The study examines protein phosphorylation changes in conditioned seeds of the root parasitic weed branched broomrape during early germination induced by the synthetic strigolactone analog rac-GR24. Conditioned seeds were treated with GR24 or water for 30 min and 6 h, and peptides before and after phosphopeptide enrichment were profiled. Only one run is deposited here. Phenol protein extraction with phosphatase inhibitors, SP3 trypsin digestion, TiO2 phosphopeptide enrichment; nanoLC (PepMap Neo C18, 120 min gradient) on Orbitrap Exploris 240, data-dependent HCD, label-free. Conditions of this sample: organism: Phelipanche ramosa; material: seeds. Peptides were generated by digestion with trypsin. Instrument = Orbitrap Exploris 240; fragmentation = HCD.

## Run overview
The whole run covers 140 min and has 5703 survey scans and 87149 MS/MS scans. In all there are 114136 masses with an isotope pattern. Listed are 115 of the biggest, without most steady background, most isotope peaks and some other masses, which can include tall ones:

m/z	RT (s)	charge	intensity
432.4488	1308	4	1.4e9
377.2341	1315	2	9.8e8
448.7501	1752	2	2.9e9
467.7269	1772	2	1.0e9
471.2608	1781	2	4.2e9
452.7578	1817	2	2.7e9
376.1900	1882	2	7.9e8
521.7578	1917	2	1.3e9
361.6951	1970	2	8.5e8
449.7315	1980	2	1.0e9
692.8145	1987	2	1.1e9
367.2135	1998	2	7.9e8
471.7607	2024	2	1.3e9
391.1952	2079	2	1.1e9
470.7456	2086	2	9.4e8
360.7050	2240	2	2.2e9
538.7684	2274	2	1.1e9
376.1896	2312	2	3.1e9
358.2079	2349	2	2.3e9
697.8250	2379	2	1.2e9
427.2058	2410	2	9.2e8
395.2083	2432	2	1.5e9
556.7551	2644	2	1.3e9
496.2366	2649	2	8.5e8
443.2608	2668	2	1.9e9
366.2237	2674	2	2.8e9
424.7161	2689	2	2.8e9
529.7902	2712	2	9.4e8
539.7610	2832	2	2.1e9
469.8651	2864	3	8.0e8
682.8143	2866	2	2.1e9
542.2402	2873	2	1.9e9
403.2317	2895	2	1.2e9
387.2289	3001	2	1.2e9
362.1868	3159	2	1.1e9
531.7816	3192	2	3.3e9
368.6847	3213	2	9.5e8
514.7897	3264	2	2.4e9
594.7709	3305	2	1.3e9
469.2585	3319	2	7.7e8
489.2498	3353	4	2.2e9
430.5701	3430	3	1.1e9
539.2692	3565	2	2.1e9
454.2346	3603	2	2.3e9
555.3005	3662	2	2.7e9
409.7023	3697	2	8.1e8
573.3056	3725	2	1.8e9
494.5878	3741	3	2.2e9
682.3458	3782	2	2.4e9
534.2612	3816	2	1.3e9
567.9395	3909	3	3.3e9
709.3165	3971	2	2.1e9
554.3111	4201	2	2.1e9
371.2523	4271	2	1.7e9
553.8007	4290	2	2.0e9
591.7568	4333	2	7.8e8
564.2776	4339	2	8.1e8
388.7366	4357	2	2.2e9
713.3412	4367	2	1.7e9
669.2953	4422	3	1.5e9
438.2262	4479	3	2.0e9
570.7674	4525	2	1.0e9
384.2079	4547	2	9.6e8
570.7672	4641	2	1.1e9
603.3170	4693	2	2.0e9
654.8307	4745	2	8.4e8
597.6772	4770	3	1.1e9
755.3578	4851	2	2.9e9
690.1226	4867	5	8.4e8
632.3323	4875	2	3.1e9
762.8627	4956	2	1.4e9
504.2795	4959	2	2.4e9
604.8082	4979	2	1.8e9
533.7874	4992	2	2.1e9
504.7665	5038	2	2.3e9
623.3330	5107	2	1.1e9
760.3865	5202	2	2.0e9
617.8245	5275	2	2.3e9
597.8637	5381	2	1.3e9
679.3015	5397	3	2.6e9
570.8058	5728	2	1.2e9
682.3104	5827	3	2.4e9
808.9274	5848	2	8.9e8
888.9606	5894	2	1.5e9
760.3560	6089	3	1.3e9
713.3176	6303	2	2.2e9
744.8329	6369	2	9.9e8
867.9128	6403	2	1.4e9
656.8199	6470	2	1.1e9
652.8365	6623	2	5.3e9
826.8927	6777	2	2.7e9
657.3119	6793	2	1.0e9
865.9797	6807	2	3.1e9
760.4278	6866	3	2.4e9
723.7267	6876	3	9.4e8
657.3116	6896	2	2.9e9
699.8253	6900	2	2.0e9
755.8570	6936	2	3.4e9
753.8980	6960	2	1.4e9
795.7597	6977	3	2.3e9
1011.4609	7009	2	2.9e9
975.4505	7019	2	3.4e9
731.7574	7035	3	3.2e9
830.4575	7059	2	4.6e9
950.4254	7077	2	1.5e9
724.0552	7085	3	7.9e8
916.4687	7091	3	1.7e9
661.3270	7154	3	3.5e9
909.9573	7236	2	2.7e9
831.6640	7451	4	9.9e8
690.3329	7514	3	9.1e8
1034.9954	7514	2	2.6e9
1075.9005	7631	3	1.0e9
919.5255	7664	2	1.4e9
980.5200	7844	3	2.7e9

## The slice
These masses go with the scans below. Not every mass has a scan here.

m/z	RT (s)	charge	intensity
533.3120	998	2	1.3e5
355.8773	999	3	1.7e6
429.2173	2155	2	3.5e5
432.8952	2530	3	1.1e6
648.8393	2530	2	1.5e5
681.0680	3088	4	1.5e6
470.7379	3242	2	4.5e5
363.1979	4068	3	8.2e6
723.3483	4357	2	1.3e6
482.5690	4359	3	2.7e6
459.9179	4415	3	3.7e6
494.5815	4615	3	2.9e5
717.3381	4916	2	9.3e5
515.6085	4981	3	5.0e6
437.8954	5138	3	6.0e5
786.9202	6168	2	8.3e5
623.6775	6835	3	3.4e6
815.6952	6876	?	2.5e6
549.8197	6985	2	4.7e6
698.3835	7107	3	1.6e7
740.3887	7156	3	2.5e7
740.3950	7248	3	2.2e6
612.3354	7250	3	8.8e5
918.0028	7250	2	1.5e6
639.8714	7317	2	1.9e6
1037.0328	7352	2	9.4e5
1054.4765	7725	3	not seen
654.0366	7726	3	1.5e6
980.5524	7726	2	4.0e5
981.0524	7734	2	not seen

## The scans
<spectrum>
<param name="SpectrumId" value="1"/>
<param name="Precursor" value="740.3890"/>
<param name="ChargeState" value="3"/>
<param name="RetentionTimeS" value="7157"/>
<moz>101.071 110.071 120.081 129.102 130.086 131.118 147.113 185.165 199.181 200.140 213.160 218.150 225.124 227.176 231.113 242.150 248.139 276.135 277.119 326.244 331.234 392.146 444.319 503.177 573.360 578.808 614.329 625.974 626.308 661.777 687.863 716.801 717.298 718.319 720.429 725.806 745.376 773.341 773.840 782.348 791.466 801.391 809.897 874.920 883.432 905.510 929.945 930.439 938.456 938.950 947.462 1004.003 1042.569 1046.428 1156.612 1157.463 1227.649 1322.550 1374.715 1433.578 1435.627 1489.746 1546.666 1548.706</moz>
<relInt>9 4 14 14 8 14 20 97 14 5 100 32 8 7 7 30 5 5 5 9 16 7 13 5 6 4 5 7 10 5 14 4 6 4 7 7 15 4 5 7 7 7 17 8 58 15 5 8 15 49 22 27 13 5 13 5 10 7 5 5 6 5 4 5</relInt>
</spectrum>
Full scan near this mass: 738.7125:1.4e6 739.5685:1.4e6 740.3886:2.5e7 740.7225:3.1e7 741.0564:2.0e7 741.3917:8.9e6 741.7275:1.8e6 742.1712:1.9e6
Peaks accounted for: no assignments
Match: no reliable match

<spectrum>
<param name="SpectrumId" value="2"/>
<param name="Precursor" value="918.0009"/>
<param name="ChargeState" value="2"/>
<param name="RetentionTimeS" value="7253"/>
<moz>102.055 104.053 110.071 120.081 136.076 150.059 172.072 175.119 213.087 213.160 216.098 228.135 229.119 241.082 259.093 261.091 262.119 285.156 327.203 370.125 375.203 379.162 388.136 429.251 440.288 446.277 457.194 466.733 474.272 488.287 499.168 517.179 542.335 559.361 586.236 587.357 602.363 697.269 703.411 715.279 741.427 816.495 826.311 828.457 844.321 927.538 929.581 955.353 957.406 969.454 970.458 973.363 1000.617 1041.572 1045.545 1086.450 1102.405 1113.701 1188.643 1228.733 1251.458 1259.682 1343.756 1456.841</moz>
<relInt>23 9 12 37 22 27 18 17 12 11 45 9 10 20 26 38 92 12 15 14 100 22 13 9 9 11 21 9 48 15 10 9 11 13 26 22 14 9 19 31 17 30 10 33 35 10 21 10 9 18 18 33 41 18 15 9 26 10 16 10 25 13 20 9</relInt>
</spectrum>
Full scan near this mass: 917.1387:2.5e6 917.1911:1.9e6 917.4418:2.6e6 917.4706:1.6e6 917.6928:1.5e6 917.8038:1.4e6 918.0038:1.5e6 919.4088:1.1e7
Peaks accounted for: immonium Y (136.076); y1 (175.119); b2 (216.098); b3 (379.162); y6 (602.363); y7 (703.411); y8 (816.495); y9 (929.581); y10 (1000.617); y11 (1113.701); y12 (1228.733); y13 (1343.756); y14 (1456.841)
Match: SQYLDDIAILTGGTVIR (prob. 0.99)

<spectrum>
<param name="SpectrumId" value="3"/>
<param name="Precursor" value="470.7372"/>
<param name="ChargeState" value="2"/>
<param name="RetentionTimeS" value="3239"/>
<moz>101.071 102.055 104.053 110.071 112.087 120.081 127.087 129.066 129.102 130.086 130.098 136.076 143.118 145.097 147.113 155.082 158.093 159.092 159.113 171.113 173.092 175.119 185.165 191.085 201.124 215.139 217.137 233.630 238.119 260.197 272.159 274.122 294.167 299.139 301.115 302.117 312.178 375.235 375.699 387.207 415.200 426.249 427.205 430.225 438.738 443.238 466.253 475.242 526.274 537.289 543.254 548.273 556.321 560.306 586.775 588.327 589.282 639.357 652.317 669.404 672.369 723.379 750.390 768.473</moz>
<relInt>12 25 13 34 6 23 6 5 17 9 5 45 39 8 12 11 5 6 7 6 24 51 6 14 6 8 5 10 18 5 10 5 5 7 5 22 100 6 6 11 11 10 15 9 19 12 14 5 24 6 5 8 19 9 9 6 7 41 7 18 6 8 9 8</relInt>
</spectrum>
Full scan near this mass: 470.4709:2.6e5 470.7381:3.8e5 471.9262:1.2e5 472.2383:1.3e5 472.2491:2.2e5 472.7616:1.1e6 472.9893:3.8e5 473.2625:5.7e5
Peaks accounted for: immonium Q (101.071); immonium M (104.053); immonium H (110.071); immonium R-NH3 (112.087); y1-NH3 (158.093); y1 (175.119); a2 (274.122); y2-H2O (294.167); b2 (302.117); y2 (312.178); y6-NH3++ (375.699); y3 (427.205); y5 (639.357); y6-NH3 (750.390)
Match: [+42.0106]-MQVLDHR (prob. 0.50); else [+42.0106]-MQLVDHR (prob. 0.05)
The peaks leave doubt about the order of one residue pair.

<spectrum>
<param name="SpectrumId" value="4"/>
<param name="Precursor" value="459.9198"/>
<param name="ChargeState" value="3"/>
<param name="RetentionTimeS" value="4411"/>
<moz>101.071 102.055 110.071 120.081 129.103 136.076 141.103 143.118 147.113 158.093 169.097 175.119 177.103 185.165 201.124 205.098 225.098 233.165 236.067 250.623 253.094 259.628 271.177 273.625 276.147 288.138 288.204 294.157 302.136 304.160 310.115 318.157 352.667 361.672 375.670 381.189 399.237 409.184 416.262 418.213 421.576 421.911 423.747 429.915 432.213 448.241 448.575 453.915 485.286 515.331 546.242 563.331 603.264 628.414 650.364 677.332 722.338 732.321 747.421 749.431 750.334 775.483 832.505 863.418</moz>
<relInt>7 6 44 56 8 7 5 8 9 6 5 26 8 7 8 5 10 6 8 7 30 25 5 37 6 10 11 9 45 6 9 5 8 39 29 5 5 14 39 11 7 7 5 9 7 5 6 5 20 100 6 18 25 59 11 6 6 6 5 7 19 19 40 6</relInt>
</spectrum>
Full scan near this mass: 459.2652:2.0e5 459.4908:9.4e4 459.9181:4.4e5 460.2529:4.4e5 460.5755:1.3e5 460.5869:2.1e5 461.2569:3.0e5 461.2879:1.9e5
Peaks accounted for: immonium Q (101.071); immonium H (110.071); immonium F (120.081); y1-NH3 (158.093); y1 (175.119); b4++ (205.098); a2 (225.098); b2 (253.094); y2-NH3 (271.177); b5++ (273.625); y2 (288.204); HGV internal (294.157); b6++ (302.136); b3 (310.115); b7++ (375.670); a4 (381.189); y3-NH3 (399.237); b4 (409.184); y3 (416.262); y11+++ (421.576); y11+++ isotope (421.911); b8++ (432.213); prec-H2O+++ (453.915); y8++ (485.286); y4 (515.331); b5 (546.242); y10++ (563.331); b6 (603.264); y5 (628.414); a7 (722.338); b7-H2O (732.321); b7 (750.334); y6 (775.483); y7 (832.505); b8 (863.418)
Match: DHGVHGFIVQLR (prob. 0.99)

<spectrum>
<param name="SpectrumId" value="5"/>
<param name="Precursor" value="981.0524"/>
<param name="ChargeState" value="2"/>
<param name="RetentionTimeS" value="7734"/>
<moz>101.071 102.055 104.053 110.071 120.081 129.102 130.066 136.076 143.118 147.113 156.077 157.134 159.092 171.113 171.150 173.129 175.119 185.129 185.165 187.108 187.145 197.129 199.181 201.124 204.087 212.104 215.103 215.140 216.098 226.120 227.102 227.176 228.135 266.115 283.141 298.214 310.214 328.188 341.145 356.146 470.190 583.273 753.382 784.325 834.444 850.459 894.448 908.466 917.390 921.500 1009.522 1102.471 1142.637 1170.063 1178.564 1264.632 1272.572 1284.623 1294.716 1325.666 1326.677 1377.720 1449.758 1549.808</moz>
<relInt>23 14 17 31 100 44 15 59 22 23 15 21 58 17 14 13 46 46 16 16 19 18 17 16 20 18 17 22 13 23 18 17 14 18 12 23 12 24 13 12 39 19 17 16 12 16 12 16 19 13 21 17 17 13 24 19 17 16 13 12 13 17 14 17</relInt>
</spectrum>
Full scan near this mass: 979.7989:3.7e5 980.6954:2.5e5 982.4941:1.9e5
Peaks accounted for: immonium E (102.055); immonium Y (136.076); a2 (157.134); immonium W (159.092); y1 (175.119); b2 (185.129); b3 (298.214); y6 (850.459); y7 (921.500); y10 (1264.632); y11 (1377.720); y13 (1549.808)
Match: AIIITALDEVAWLYNVR isolated at M+1 (prob. 0.99)

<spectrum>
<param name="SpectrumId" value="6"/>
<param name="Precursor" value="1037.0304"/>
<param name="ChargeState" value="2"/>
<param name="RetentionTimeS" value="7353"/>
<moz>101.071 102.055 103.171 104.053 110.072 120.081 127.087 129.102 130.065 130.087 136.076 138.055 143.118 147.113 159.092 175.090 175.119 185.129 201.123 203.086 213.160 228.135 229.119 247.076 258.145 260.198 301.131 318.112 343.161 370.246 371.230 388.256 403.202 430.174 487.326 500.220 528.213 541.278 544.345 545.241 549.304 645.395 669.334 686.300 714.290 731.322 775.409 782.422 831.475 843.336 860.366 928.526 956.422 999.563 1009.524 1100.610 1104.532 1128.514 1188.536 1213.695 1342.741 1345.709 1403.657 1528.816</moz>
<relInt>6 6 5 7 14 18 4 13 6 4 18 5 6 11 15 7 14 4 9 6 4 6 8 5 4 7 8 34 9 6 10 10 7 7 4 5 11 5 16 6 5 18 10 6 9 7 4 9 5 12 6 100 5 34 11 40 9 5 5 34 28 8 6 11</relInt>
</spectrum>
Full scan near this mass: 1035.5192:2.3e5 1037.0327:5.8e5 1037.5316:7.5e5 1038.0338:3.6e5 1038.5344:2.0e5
Peaks accounted for: immonium Q (101.071); immonium E (102.055); immonium M (104.053); y1-H2O (129.102); y1-NH3 (130.087); y1 (147.113); immonium W (159.092); a2 (175.090); DL-CO internal (201.123); b2 (203.086); LN internal (228.135); DL internal (229.119); MD internal (247.076); TGV internal (258.145); y2 (260.198); NW internal (301.131); b3 (318.112); DLN internal (343.161); y3-H2O (370.246); y3-NH3 (371.230); y3 (388.256); NWE internal (430.174); y4 (487.326); b5-NH3 (528.213); PWTGV internal (541.278); y5 (544.345); b5 (545.241); y6 (645.395); PWTGVQ internal (669.334); b6-NH3 (714.290); b6 (731.322); y7 (831.475); b7-NH3 (843.336); b7 (860.366); y8 (928.526); b8-NH3 (956.422); y9 (999.563); y10 (1100.610); b10-NH3 (1128.514); y11 (1213.695); y12 (1342.741); y13 (1528.816)
Match: AMDLNWELTAPWTGVQIK (prob. 0.99)

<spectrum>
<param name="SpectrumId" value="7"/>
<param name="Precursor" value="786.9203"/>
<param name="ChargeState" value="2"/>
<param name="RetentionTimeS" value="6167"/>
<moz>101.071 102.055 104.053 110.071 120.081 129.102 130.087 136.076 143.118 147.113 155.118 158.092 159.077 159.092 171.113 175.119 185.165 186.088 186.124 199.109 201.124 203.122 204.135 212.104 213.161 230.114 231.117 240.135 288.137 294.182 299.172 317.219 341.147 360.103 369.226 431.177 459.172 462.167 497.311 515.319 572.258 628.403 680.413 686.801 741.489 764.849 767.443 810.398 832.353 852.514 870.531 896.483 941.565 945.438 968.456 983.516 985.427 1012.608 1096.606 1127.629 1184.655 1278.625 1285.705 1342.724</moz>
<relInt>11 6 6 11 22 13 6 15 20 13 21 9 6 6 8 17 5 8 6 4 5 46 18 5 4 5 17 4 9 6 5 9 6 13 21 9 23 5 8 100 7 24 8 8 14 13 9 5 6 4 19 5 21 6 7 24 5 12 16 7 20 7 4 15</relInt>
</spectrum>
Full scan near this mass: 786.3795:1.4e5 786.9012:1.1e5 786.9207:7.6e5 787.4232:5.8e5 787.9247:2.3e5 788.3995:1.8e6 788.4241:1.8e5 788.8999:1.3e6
Peaks accounted for: no assignments
Match: unassigned

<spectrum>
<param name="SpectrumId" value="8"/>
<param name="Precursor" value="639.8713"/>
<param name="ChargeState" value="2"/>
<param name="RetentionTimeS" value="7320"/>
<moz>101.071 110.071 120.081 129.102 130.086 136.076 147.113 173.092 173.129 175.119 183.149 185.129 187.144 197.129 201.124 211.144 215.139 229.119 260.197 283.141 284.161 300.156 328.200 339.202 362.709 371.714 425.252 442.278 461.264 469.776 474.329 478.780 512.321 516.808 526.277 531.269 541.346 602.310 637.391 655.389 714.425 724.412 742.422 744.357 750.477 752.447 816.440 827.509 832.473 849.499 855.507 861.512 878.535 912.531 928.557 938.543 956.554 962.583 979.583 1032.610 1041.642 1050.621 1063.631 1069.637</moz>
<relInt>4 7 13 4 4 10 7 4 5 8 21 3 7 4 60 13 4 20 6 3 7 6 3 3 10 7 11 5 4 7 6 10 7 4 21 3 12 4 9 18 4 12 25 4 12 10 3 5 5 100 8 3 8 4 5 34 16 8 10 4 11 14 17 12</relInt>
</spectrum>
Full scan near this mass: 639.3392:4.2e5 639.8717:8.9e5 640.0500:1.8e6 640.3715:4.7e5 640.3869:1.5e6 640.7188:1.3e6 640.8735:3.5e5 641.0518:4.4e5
Peaks accounted for: immonium Q (101.071); y1-H2O (129.102); y1-NH3 (130.086); immonium Y (136.076); y1 (147.113); a2 (201.124); b2 (229.119); y2 (260.197); b3 (300.156); y4 (474.329); y9-H2O++ (516.808); y5 (637.391); y6 (750.477); y7-NH3 (861.512); y7 (878.535); y8 (979.583); y9-H2O (1032.610); y9 (1050.621)
Match: DIATQIYTILK (prob. 0.99)

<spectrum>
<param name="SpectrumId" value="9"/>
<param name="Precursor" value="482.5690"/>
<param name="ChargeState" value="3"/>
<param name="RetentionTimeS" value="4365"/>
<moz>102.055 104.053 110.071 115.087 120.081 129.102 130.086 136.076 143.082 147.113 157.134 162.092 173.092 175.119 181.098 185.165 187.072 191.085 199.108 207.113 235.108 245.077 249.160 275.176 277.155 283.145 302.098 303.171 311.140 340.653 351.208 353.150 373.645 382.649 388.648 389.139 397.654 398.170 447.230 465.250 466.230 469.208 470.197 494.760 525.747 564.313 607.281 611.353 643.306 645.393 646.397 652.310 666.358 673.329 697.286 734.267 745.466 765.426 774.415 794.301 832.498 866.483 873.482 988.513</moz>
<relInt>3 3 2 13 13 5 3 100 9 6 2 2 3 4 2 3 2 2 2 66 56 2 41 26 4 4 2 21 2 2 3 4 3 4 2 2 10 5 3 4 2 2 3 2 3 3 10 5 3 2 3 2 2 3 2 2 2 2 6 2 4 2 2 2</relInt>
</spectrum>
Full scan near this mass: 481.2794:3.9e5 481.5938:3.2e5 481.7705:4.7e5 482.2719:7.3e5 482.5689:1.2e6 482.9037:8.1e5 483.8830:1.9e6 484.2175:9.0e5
Peaks accounted for: immonium E (102.055); immonium H (110.071); a2 (115.087); y1-H2O (129.102); y1-NH3 (130.086); immonium Y (136.076); b2 (143.082); y1 (147.113); DAD internal (302.098); HDLV internal (465.250); y8++ (494.760); y5 (611.353); y11-H2O++ (643.306); y11++ (652.310); y6 (774.415); y7 (873.482); y8 (988.513)
Match: AAEDADVYHDLVK (prob. 0.99)

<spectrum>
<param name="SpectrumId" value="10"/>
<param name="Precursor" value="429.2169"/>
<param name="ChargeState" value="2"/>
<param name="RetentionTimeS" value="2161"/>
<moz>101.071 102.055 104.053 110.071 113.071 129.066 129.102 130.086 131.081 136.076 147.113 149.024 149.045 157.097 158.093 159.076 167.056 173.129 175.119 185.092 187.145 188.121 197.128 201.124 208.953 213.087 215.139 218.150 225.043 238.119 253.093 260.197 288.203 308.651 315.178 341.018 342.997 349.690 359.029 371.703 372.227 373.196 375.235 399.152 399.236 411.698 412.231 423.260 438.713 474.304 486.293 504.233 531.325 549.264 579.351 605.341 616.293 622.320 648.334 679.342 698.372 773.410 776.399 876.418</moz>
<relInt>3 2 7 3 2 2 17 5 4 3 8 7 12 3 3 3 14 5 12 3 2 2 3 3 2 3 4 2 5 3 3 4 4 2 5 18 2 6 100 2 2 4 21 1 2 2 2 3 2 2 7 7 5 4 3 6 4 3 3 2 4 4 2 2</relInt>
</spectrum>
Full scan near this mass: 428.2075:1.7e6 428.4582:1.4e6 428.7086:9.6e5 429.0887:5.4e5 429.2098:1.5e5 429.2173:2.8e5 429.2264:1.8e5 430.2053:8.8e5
Peaks accounted for: immonium H (110.071); immonium Y (136.076); y1-NH3 (158.093); y1 (175.119); b2 (253.093); y2 (288.203); y6++ (371.703); y5 (605.341)
Match: DHGYPLR (prob. 0.90)

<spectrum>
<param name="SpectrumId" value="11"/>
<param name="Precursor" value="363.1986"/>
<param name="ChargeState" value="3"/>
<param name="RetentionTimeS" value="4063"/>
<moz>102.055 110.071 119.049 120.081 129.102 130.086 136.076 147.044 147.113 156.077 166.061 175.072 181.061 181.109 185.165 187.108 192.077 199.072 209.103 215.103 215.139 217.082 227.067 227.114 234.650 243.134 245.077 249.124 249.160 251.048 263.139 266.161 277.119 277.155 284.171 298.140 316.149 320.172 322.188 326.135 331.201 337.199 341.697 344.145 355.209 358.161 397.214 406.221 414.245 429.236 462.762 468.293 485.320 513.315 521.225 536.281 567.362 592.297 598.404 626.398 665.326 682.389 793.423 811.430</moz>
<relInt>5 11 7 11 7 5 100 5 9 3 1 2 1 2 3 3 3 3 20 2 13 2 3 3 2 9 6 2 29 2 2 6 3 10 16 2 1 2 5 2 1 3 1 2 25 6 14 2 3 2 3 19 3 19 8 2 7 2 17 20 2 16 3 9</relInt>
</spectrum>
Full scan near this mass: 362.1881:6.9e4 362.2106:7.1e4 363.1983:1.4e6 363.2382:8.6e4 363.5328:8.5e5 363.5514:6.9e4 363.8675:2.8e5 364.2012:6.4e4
Peaks accounted for: immonium E (102.055); immonium H (110.071); y1-H2O (129.102); y1-NH3 (130.086); immonium Y (136.076); y1 (147.113); AH-CO internal (181.109); DV-CO internal (187.108); AH internal (209.103); DV internal (215.103); LE-CO internal (215.139); ED-CO internal (217.082); ED-H2O internal (227.067); y4++ (234.650); LE internal (243.134); ED internal (245.077); a2 (249.160); y2-H2O (266.161); b2 (277.155); y2 (284.171); IAH internal (322.188); EDV-H2O internal (326.135); y3-H2O (337.199); y6++ (341.697); EDV internal (344.145); y3 (355.209); LED internal (358.161); y7-H2O++ (397.214); y7++ (406.221); y8++ (462.762); y4 (468.293); b4 (521.225); y5 (567.362); y6 (682.389); y7-H2O (793.423); y7 (811.430)
Match: YLEDVIAHK (prob. 0.50); else YLEDVLAHK (prob. 0.50)
Mass alone cannot separate the I and L versions.

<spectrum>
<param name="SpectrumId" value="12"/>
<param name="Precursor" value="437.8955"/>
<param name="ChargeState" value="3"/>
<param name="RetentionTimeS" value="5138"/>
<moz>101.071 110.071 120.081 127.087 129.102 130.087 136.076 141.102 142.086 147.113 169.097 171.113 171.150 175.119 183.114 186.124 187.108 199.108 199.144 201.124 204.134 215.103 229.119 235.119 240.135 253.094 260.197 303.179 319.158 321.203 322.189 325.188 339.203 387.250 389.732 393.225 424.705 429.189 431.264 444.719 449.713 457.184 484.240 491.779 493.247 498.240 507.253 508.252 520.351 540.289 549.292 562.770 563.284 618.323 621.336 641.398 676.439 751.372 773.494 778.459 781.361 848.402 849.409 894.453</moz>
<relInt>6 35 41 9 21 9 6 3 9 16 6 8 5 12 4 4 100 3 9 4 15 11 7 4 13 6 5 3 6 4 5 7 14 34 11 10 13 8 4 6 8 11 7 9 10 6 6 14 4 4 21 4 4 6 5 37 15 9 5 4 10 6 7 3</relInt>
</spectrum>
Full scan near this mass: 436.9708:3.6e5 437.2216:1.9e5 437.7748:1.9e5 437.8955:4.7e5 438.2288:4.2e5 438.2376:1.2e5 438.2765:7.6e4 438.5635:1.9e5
Peaks accounted for: immonium H (110.071); immonium F (120.081); y1-H2O (129.102); y1-NH3 (130.087); y1 (147.113); IG internal (171.113); y2-H2O (186.124); a2 (187.108); y2 (204.134); b2 (215.103); HP internal (235.119); y6++ (321.203); PLN internal (325.188); y7++ (389.732); y4 (431.264); DGFH internal (457.184); y9++ (491.779); y10-H2O++ (540.289); y10++ (549.292); y6 (641.398); y7 (778.459)
Match: DVDGFHPLNIGK (prob. 0.99)

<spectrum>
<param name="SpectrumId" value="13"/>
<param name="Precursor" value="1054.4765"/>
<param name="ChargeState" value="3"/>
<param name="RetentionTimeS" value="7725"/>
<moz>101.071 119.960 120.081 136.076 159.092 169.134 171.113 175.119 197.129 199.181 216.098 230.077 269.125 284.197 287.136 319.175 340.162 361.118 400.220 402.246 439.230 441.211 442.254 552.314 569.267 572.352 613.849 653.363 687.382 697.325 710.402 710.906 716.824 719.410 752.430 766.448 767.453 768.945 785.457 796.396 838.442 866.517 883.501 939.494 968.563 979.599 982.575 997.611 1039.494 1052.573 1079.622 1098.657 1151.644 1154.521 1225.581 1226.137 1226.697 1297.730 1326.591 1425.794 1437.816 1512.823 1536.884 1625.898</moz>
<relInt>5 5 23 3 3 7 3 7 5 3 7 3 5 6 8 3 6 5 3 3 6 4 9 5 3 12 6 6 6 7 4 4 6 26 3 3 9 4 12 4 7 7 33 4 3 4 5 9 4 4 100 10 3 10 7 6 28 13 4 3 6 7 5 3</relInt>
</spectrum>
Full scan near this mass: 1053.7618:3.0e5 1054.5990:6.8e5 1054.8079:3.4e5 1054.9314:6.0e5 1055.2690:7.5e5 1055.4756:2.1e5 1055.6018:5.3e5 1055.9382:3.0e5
Peaks accounted for: immonium Q (101.071); immonium F (120.081); immonium Y (136.076); immonium W (159.092); y1 (175.119); b2 (230.077); y3 (319.175); y6-H2O++ (340.162); b3 (361.118); y5 (569.267); y6 (697.325); y7 (796.396); y9 (1039.494); y10 (1154.521); y11 (1225.581); b11 (1326.591)
Match: NDMVEYFGEQLSGFAFTAN[+0.9840]GWVQSYGSR (prob. 0.90)

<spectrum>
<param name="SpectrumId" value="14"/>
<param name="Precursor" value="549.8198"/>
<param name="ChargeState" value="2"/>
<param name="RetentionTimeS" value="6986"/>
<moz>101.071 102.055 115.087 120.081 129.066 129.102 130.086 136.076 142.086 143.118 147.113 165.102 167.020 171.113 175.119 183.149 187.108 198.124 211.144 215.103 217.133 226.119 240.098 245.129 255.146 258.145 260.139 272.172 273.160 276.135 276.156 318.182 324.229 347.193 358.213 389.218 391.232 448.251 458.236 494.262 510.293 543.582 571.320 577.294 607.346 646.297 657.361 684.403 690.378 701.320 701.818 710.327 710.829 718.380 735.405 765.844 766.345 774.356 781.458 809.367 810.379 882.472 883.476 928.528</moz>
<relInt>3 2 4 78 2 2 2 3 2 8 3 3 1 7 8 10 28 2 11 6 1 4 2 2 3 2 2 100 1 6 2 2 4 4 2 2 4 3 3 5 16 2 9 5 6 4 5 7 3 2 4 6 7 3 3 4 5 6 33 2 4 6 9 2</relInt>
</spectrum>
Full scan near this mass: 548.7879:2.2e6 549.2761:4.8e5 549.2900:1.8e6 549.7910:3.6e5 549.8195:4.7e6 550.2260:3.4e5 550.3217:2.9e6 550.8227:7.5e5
Peaks accounted for: immonium F (120.081); a2 (143.118); b2 (171.113); y1 (175.119); PI-CO internal (183.149); PI internal (211.144); FP-CO internal (217.133); FP internal (245.129); y2-NH3 (255.146); y2 (272.172); b3 (318.182); PIL internal (324.229); IFP internal (358.213); y7++ (391.232); y4 (458.236); PILAD internal (510.293); y5 (571.320); PILADP internal (607.346); y6 (684.403); y7 (781.458); y8 (928.528)
Match: GIFPILADPR (prob. 0.99)

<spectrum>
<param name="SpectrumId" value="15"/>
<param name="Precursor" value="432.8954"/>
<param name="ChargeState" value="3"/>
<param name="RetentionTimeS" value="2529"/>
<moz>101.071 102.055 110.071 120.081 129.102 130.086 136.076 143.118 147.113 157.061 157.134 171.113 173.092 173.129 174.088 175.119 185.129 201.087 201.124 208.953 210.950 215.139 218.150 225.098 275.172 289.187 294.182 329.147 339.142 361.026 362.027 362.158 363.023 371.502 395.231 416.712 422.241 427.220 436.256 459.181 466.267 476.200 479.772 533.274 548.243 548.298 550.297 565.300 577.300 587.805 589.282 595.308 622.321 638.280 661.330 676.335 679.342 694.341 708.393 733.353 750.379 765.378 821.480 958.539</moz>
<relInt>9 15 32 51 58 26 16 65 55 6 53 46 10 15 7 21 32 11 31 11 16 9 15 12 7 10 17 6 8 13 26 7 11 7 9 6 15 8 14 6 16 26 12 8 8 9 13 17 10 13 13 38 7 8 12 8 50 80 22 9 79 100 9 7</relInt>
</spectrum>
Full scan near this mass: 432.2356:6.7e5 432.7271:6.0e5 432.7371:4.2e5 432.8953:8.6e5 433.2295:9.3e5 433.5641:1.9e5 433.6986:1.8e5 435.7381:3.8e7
Peaks accounted for: immonium E (102.055); immonium H (110.071); immonium F (120.081); y1-H2O (129.102); y1-NH3 (130.086); y1 (147.113); a2 (174.088); y2 (294.182); b3 (339.142); SHH internal (362.158); y3 (395.231); prec-NH3+++ (427.220); y4 (466.267); b4 (476.200); y8++ (479.772); y9++ (548.298); y5-H2O (577.300); b5 (589.282); y5 (595.308); y6 (708.393); y7 (821.480); y8 (958.539)
Match: NSHHIIEATFK (prob. 0.99)

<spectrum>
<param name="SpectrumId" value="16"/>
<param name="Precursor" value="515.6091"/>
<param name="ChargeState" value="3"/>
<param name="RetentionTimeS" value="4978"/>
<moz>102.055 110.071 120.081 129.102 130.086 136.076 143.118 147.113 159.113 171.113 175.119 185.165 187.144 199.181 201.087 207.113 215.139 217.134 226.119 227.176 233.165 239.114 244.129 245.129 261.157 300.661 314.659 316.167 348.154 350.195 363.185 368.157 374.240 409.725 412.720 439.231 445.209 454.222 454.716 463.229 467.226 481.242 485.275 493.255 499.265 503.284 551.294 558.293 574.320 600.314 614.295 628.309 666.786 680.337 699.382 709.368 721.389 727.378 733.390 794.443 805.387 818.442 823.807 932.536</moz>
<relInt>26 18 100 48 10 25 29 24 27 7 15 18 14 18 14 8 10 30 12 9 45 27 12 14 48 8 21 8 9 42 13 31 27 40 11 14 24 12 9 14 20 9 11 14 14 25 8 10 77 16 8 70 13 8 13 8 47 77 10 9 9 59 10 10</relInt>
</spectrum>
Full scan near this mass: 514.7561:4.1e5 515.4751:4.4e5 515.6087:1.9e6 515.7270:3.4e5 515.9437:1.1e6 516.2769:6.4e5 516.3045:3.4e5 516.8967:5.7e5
Peaks accounted for: no assignments
Match: unknown

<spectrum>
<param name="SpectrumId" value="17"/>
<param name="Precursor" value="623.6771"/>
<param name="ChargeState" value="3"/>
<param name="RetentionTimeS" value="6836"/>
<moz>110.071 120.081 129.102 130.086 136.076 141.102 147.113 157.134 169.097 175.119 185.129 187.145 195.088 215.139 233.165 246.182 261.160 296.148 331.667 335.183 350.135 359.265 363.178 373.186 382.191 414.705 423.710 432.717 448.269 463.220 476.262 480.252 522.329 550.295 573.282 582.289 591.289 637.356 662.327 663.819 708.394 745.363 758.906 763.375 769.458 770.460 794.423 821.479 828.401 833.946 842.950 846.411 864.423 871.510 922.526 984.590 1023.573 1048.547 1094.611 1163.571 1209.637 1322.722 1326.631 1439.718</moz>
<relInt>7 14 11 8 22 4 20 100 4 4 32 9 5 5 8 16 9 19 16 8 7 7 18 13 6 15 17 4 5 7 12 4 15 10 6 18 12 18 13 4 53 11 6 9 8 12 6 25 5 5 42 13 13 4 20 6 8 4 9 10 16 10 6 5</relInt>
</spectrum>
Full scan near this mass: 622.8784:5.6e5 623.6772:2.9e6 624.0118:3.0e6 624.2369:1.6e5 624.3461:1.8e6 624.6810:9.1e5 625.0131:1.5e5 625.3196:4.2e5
Peaks accounted for: immonium H (110.071); y1-H2O (129.102); y1-NH3 (130.086); immonium Y (136.076); PA-CO internal (141.102); y1 (147.113); a2 (157.134); PA internal (169.097); b2 (185.129); TL-CO internal (187.145); GH internal (195.088); TL internal (215.139); y2 (246.182); ADY internal (350.135); y3 (359.265); PAGH internal (363.178); LADY internal (463.220); PAGHL internal (476.262); y4 (522.329); PAGHLD internal (591.289); y5 (637.356); y6 (708.394); y14++ (758.906); y15++ (794.423); y7 (821.479); y16-H2O++ (833.946); y16++ (842.950); y8 (922.526); y9 (1023.573); b11 (1048.547); y10 (1094.611); y11 (1209.637); y12 (1322.722)
Match: ALPAGHLDATTLADYLVK (prob. 0.99)

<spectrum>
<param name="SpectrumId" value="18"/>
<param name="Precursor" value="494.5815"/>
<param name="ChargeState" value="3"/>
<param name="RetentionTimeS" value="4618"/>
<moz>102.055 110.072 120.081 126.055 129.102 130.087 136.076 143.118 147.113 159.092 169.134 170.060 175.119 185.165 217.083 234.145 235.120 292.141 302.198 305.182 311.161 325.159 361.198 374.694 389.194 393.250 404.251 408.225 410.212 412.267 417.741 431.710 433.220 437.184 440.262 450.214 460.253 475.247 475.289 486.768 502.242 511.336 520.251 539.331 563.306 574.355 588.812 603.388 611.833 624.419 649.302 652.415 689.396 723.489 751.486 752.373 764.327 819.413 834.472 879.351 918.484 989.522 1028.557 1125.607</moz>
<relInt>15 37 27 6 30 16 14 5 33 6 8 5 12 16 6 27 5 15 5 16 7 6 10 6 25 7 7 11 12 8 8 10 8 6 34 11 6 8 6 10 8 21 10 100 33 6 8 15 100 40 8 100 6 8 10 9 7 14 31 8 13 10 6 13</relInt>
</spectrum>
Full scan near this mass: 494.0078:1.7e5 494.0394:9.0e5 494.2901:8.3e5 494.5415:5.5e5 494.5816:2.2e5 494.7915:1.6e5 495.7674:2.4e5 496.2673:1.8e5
Peaks accounted for: immonium E (102.055); immonium F (120.081); y1-H2O (129.102); y1-NH3 (130.087); y1 (147.113); y5++ (302.198); y3 (393.250); b3 (433.220); b4-H2O (502.242); b4 (520.251); y5 (603.388); b5 (649.302); b6 (764.327); b7 (879.351)
Match: RFESEDDPLFVK (prob. 0.90)

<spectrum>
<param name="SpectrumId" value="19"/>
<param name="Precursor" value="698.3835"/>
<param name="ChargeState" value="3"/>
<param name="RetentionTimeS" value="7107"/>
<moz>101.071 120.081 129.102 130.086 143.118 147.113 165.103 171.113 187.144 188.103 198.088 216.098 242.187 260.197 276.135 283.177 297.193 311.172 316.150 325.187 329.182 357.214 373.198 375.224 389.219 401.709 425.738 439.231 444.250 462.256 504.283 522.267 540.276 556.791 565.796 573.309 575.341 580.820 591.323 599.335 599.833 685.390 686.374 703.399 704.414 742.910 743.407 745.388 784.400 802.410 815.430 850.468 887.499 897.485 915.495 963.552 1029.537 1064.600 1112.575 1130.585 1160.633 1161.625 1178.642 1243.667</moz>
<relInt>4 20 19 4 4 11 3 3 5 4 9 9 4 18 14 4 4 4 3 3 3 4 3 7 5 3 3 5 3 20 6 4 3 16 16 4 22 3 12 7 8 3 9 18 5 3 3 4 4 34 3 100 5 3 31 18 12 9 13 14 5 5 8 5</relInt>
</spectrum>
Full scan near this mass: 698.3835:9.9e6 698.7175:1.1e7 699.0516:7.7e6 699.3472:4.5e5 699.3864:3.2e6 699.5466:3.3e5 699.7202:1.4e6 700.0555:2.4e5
Peaks accounted for: no assignments
Match: unidentified

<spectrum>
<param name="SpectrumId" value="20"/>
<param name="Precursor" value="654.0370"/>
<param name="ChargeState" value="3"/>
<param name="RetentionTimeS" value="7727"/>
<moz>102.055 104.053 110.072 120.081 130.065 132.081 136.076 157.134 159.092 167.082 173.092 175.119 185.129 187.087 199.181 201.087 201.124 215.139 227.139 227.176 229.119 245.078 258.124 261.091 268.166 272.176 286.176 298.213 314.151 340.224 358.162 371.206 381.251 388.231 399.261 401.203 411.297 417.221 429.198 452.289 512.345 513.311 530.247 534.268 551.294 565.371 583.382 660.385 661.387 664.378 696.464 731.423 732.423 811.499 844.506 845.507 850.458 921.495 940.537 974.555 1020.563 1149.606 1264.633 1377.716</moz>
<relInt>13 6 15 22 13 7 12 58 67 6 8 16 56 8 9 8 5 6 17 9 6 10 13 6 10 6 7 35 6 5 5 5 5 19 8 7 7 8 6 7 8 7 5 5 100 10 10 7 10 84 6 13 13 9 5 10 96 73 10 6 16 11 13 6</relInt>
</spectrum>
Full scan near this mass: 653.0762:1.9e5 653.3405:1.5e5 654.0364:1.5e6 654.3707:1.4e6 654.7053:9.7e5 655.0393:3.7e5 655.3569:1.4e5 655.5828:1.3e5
Peaks accounted for: immonium E (102.055); immonium Y (136.076); a2 (157.134); immonium W (159.092); TA internal (173.092); y1 (175.119); b2 (185.129); II-CO internal (199.181); LD-CO internal (201.124); IT internal (215.139); II internal (227.176); LD internal (229.119); DE internal (245.078); AW internal (258.124); ITA-H2O internal (268.166); ITA internal (286.176); b3 (298.213); LDE internal (358.162); y3-NH3 (371.206); y3 (388.231); IITA internal (399.261); TALD internal (401.203); b4 (411.297); y6-NH3++ (417.221); ALDE internal (429.198); b5 (512.345); y4-NH3 (534.268); y4 (551.294); b6-H2O (565.371); b6 (583.382); y5 (664.378); b7 (696.464); b8 (811.499); y6 (850.458); y7 (921.495); b9 (940.537); y8 (1020.563); y9 (1149.606); y10 (1264.633); y11 (1377.716)
Match: AIIITALDEVAWLYNVR (prob. 0.99)

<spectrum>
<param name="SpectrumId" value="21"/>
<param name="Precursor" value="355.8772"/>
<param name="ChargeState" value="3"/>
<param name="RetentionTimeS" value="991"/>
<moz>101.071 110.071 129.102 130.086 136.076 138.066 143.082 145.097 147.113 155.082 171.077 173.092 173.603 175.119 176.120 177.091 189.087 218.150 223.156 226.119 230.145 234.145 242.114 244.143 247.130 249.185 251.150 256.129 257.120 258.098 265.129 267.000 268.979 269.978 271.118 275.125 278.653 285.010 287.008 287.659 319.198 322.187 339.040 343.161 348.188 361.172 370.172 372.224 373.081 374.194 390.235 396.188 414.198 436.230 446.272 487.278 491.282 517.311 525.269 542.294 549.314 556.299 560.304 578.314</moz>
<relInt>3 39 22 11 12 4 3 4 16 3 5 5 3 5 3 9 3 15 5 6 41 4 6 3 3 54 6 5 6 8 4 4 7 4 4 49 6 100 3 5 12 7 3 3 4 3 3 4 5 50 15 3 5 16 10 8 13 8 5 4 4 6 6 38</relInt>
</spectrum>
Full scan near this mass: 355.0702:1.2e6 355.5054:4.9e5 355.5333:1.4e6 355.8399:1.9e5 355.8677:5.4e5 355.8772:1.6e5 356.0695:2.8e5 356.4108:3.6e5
Peaks accounted for: immonium H (110.071); y1-H2O (129.102); y1-NH3 (130.086); y1 (147.113); a2 (223.156); b2 (251.150); b3 (322.187); y3-NH3 (372.224); b4 (436.230); y4 (446.272); y5 (517.311); b5 (549.314)
Match: HIANLAGNKK (prob. 0.98)

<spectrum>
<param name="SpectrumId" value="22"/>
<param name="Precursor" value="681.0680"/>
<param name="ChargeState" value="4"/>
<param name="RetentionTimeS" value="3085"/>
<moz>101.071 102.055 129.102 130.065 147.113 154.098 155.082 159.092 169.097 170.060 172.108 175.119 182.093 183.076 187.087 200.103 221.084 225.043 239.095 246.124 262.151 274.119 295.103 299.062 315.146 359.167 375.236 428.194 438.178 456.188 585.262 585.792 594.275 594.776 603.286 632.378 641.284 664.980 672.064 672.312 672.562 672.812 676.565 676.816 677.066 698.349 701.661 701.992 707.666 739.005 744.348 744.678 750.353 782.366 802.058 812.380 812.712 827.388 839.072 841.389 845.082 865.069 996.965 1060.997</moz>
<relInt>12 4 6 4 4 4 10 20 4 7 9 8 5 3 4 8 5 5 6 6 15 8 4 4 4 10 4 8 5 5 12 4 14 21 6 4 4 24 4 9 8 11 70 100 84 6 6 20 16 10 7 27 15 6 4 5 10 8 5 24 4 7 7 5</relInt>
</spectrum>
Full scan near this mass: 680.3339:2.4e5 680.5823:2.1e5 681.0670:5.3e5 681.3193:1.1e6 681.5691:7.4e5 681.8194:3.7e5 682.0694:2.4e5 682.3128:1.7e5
Peaks accounted for: no assignments
Match: not identified

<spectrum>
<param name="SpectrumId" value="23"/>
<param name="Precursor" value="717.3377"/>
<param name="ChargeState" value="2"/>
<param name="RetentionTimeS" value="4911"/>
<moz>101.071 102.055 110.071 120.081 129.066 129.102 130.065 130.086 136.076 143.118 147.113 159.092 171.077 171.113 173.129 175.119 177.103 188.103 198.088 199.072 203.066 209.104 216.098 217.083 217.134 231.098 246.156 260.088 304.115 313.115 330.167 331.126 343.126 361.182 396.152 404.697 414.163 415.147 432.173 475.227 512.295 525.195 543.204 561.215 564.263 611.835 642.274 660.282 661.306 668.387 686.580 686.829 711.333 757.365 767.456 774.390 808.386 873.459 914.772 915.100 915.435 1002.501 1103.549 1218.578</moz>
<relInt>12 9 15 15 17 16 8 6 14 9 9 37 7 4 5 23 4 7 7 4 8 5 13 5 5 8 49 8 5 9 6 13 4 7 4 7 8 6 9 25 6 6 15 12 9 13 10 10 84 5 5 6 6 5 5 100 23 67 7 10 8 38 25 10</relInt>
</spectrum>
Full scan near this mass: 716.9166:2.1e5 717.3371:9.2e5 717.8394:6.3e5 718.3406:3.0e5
Peaks accounted for: no assignments
Match: unknown

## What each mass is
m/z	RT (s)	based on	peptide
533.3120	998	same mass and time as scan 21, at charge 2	HIANLAGNKK
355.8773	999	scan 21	HIANLAGNKK
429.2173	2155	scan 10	DHGYPLR
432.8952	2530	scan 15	NSHHIIEATFK
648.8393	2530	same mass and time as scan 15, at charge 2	NSHHIIEATFK
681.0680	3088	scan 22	unknown
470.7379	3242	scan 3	[+42.0106]-MQVLDHR (uncertain)
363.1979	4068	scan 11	YLEDVIAHK (I or L uncertain)
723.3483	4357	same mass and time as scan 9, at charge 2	AAEDADVYHDLVK
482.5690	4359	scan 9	AAEDADVYHDLVK
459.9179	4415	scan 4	DHGVHGFIVQLR
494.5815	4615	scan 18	RFESEDDPLFVK
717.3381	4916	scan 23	unknown
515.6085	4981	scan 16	unknown
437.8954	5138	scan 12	DVDGFHPLNIGK
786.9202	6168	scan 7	unknown
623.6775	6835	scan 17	ALPAGHLDATTLADYLVK
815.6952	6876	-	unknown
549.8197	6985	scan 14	GIFPILADPR
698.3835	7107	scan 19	unknown
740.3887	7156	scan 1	unknown
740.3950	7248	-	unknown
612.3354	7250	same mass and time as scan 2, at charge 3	SQYLDDIAILTGGTVIR
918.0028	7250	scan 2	SQYLDDIAILTGGTVIR
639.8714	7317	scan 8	DIATQIYTILK
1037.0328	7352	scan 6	AMDLNWELTAPWTGVQIK
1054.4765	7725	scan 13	NDMVEYFGEQLSGFAFTAN[+0.9840]GWVQSYGSR
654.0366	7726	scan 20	AIIITALDEVAWLYNVR
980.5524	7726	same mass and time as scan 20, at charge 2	AIIITALDEVAWLYNVR
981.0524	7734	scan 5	AIIITALDEVAWLYNVR isolated at M+1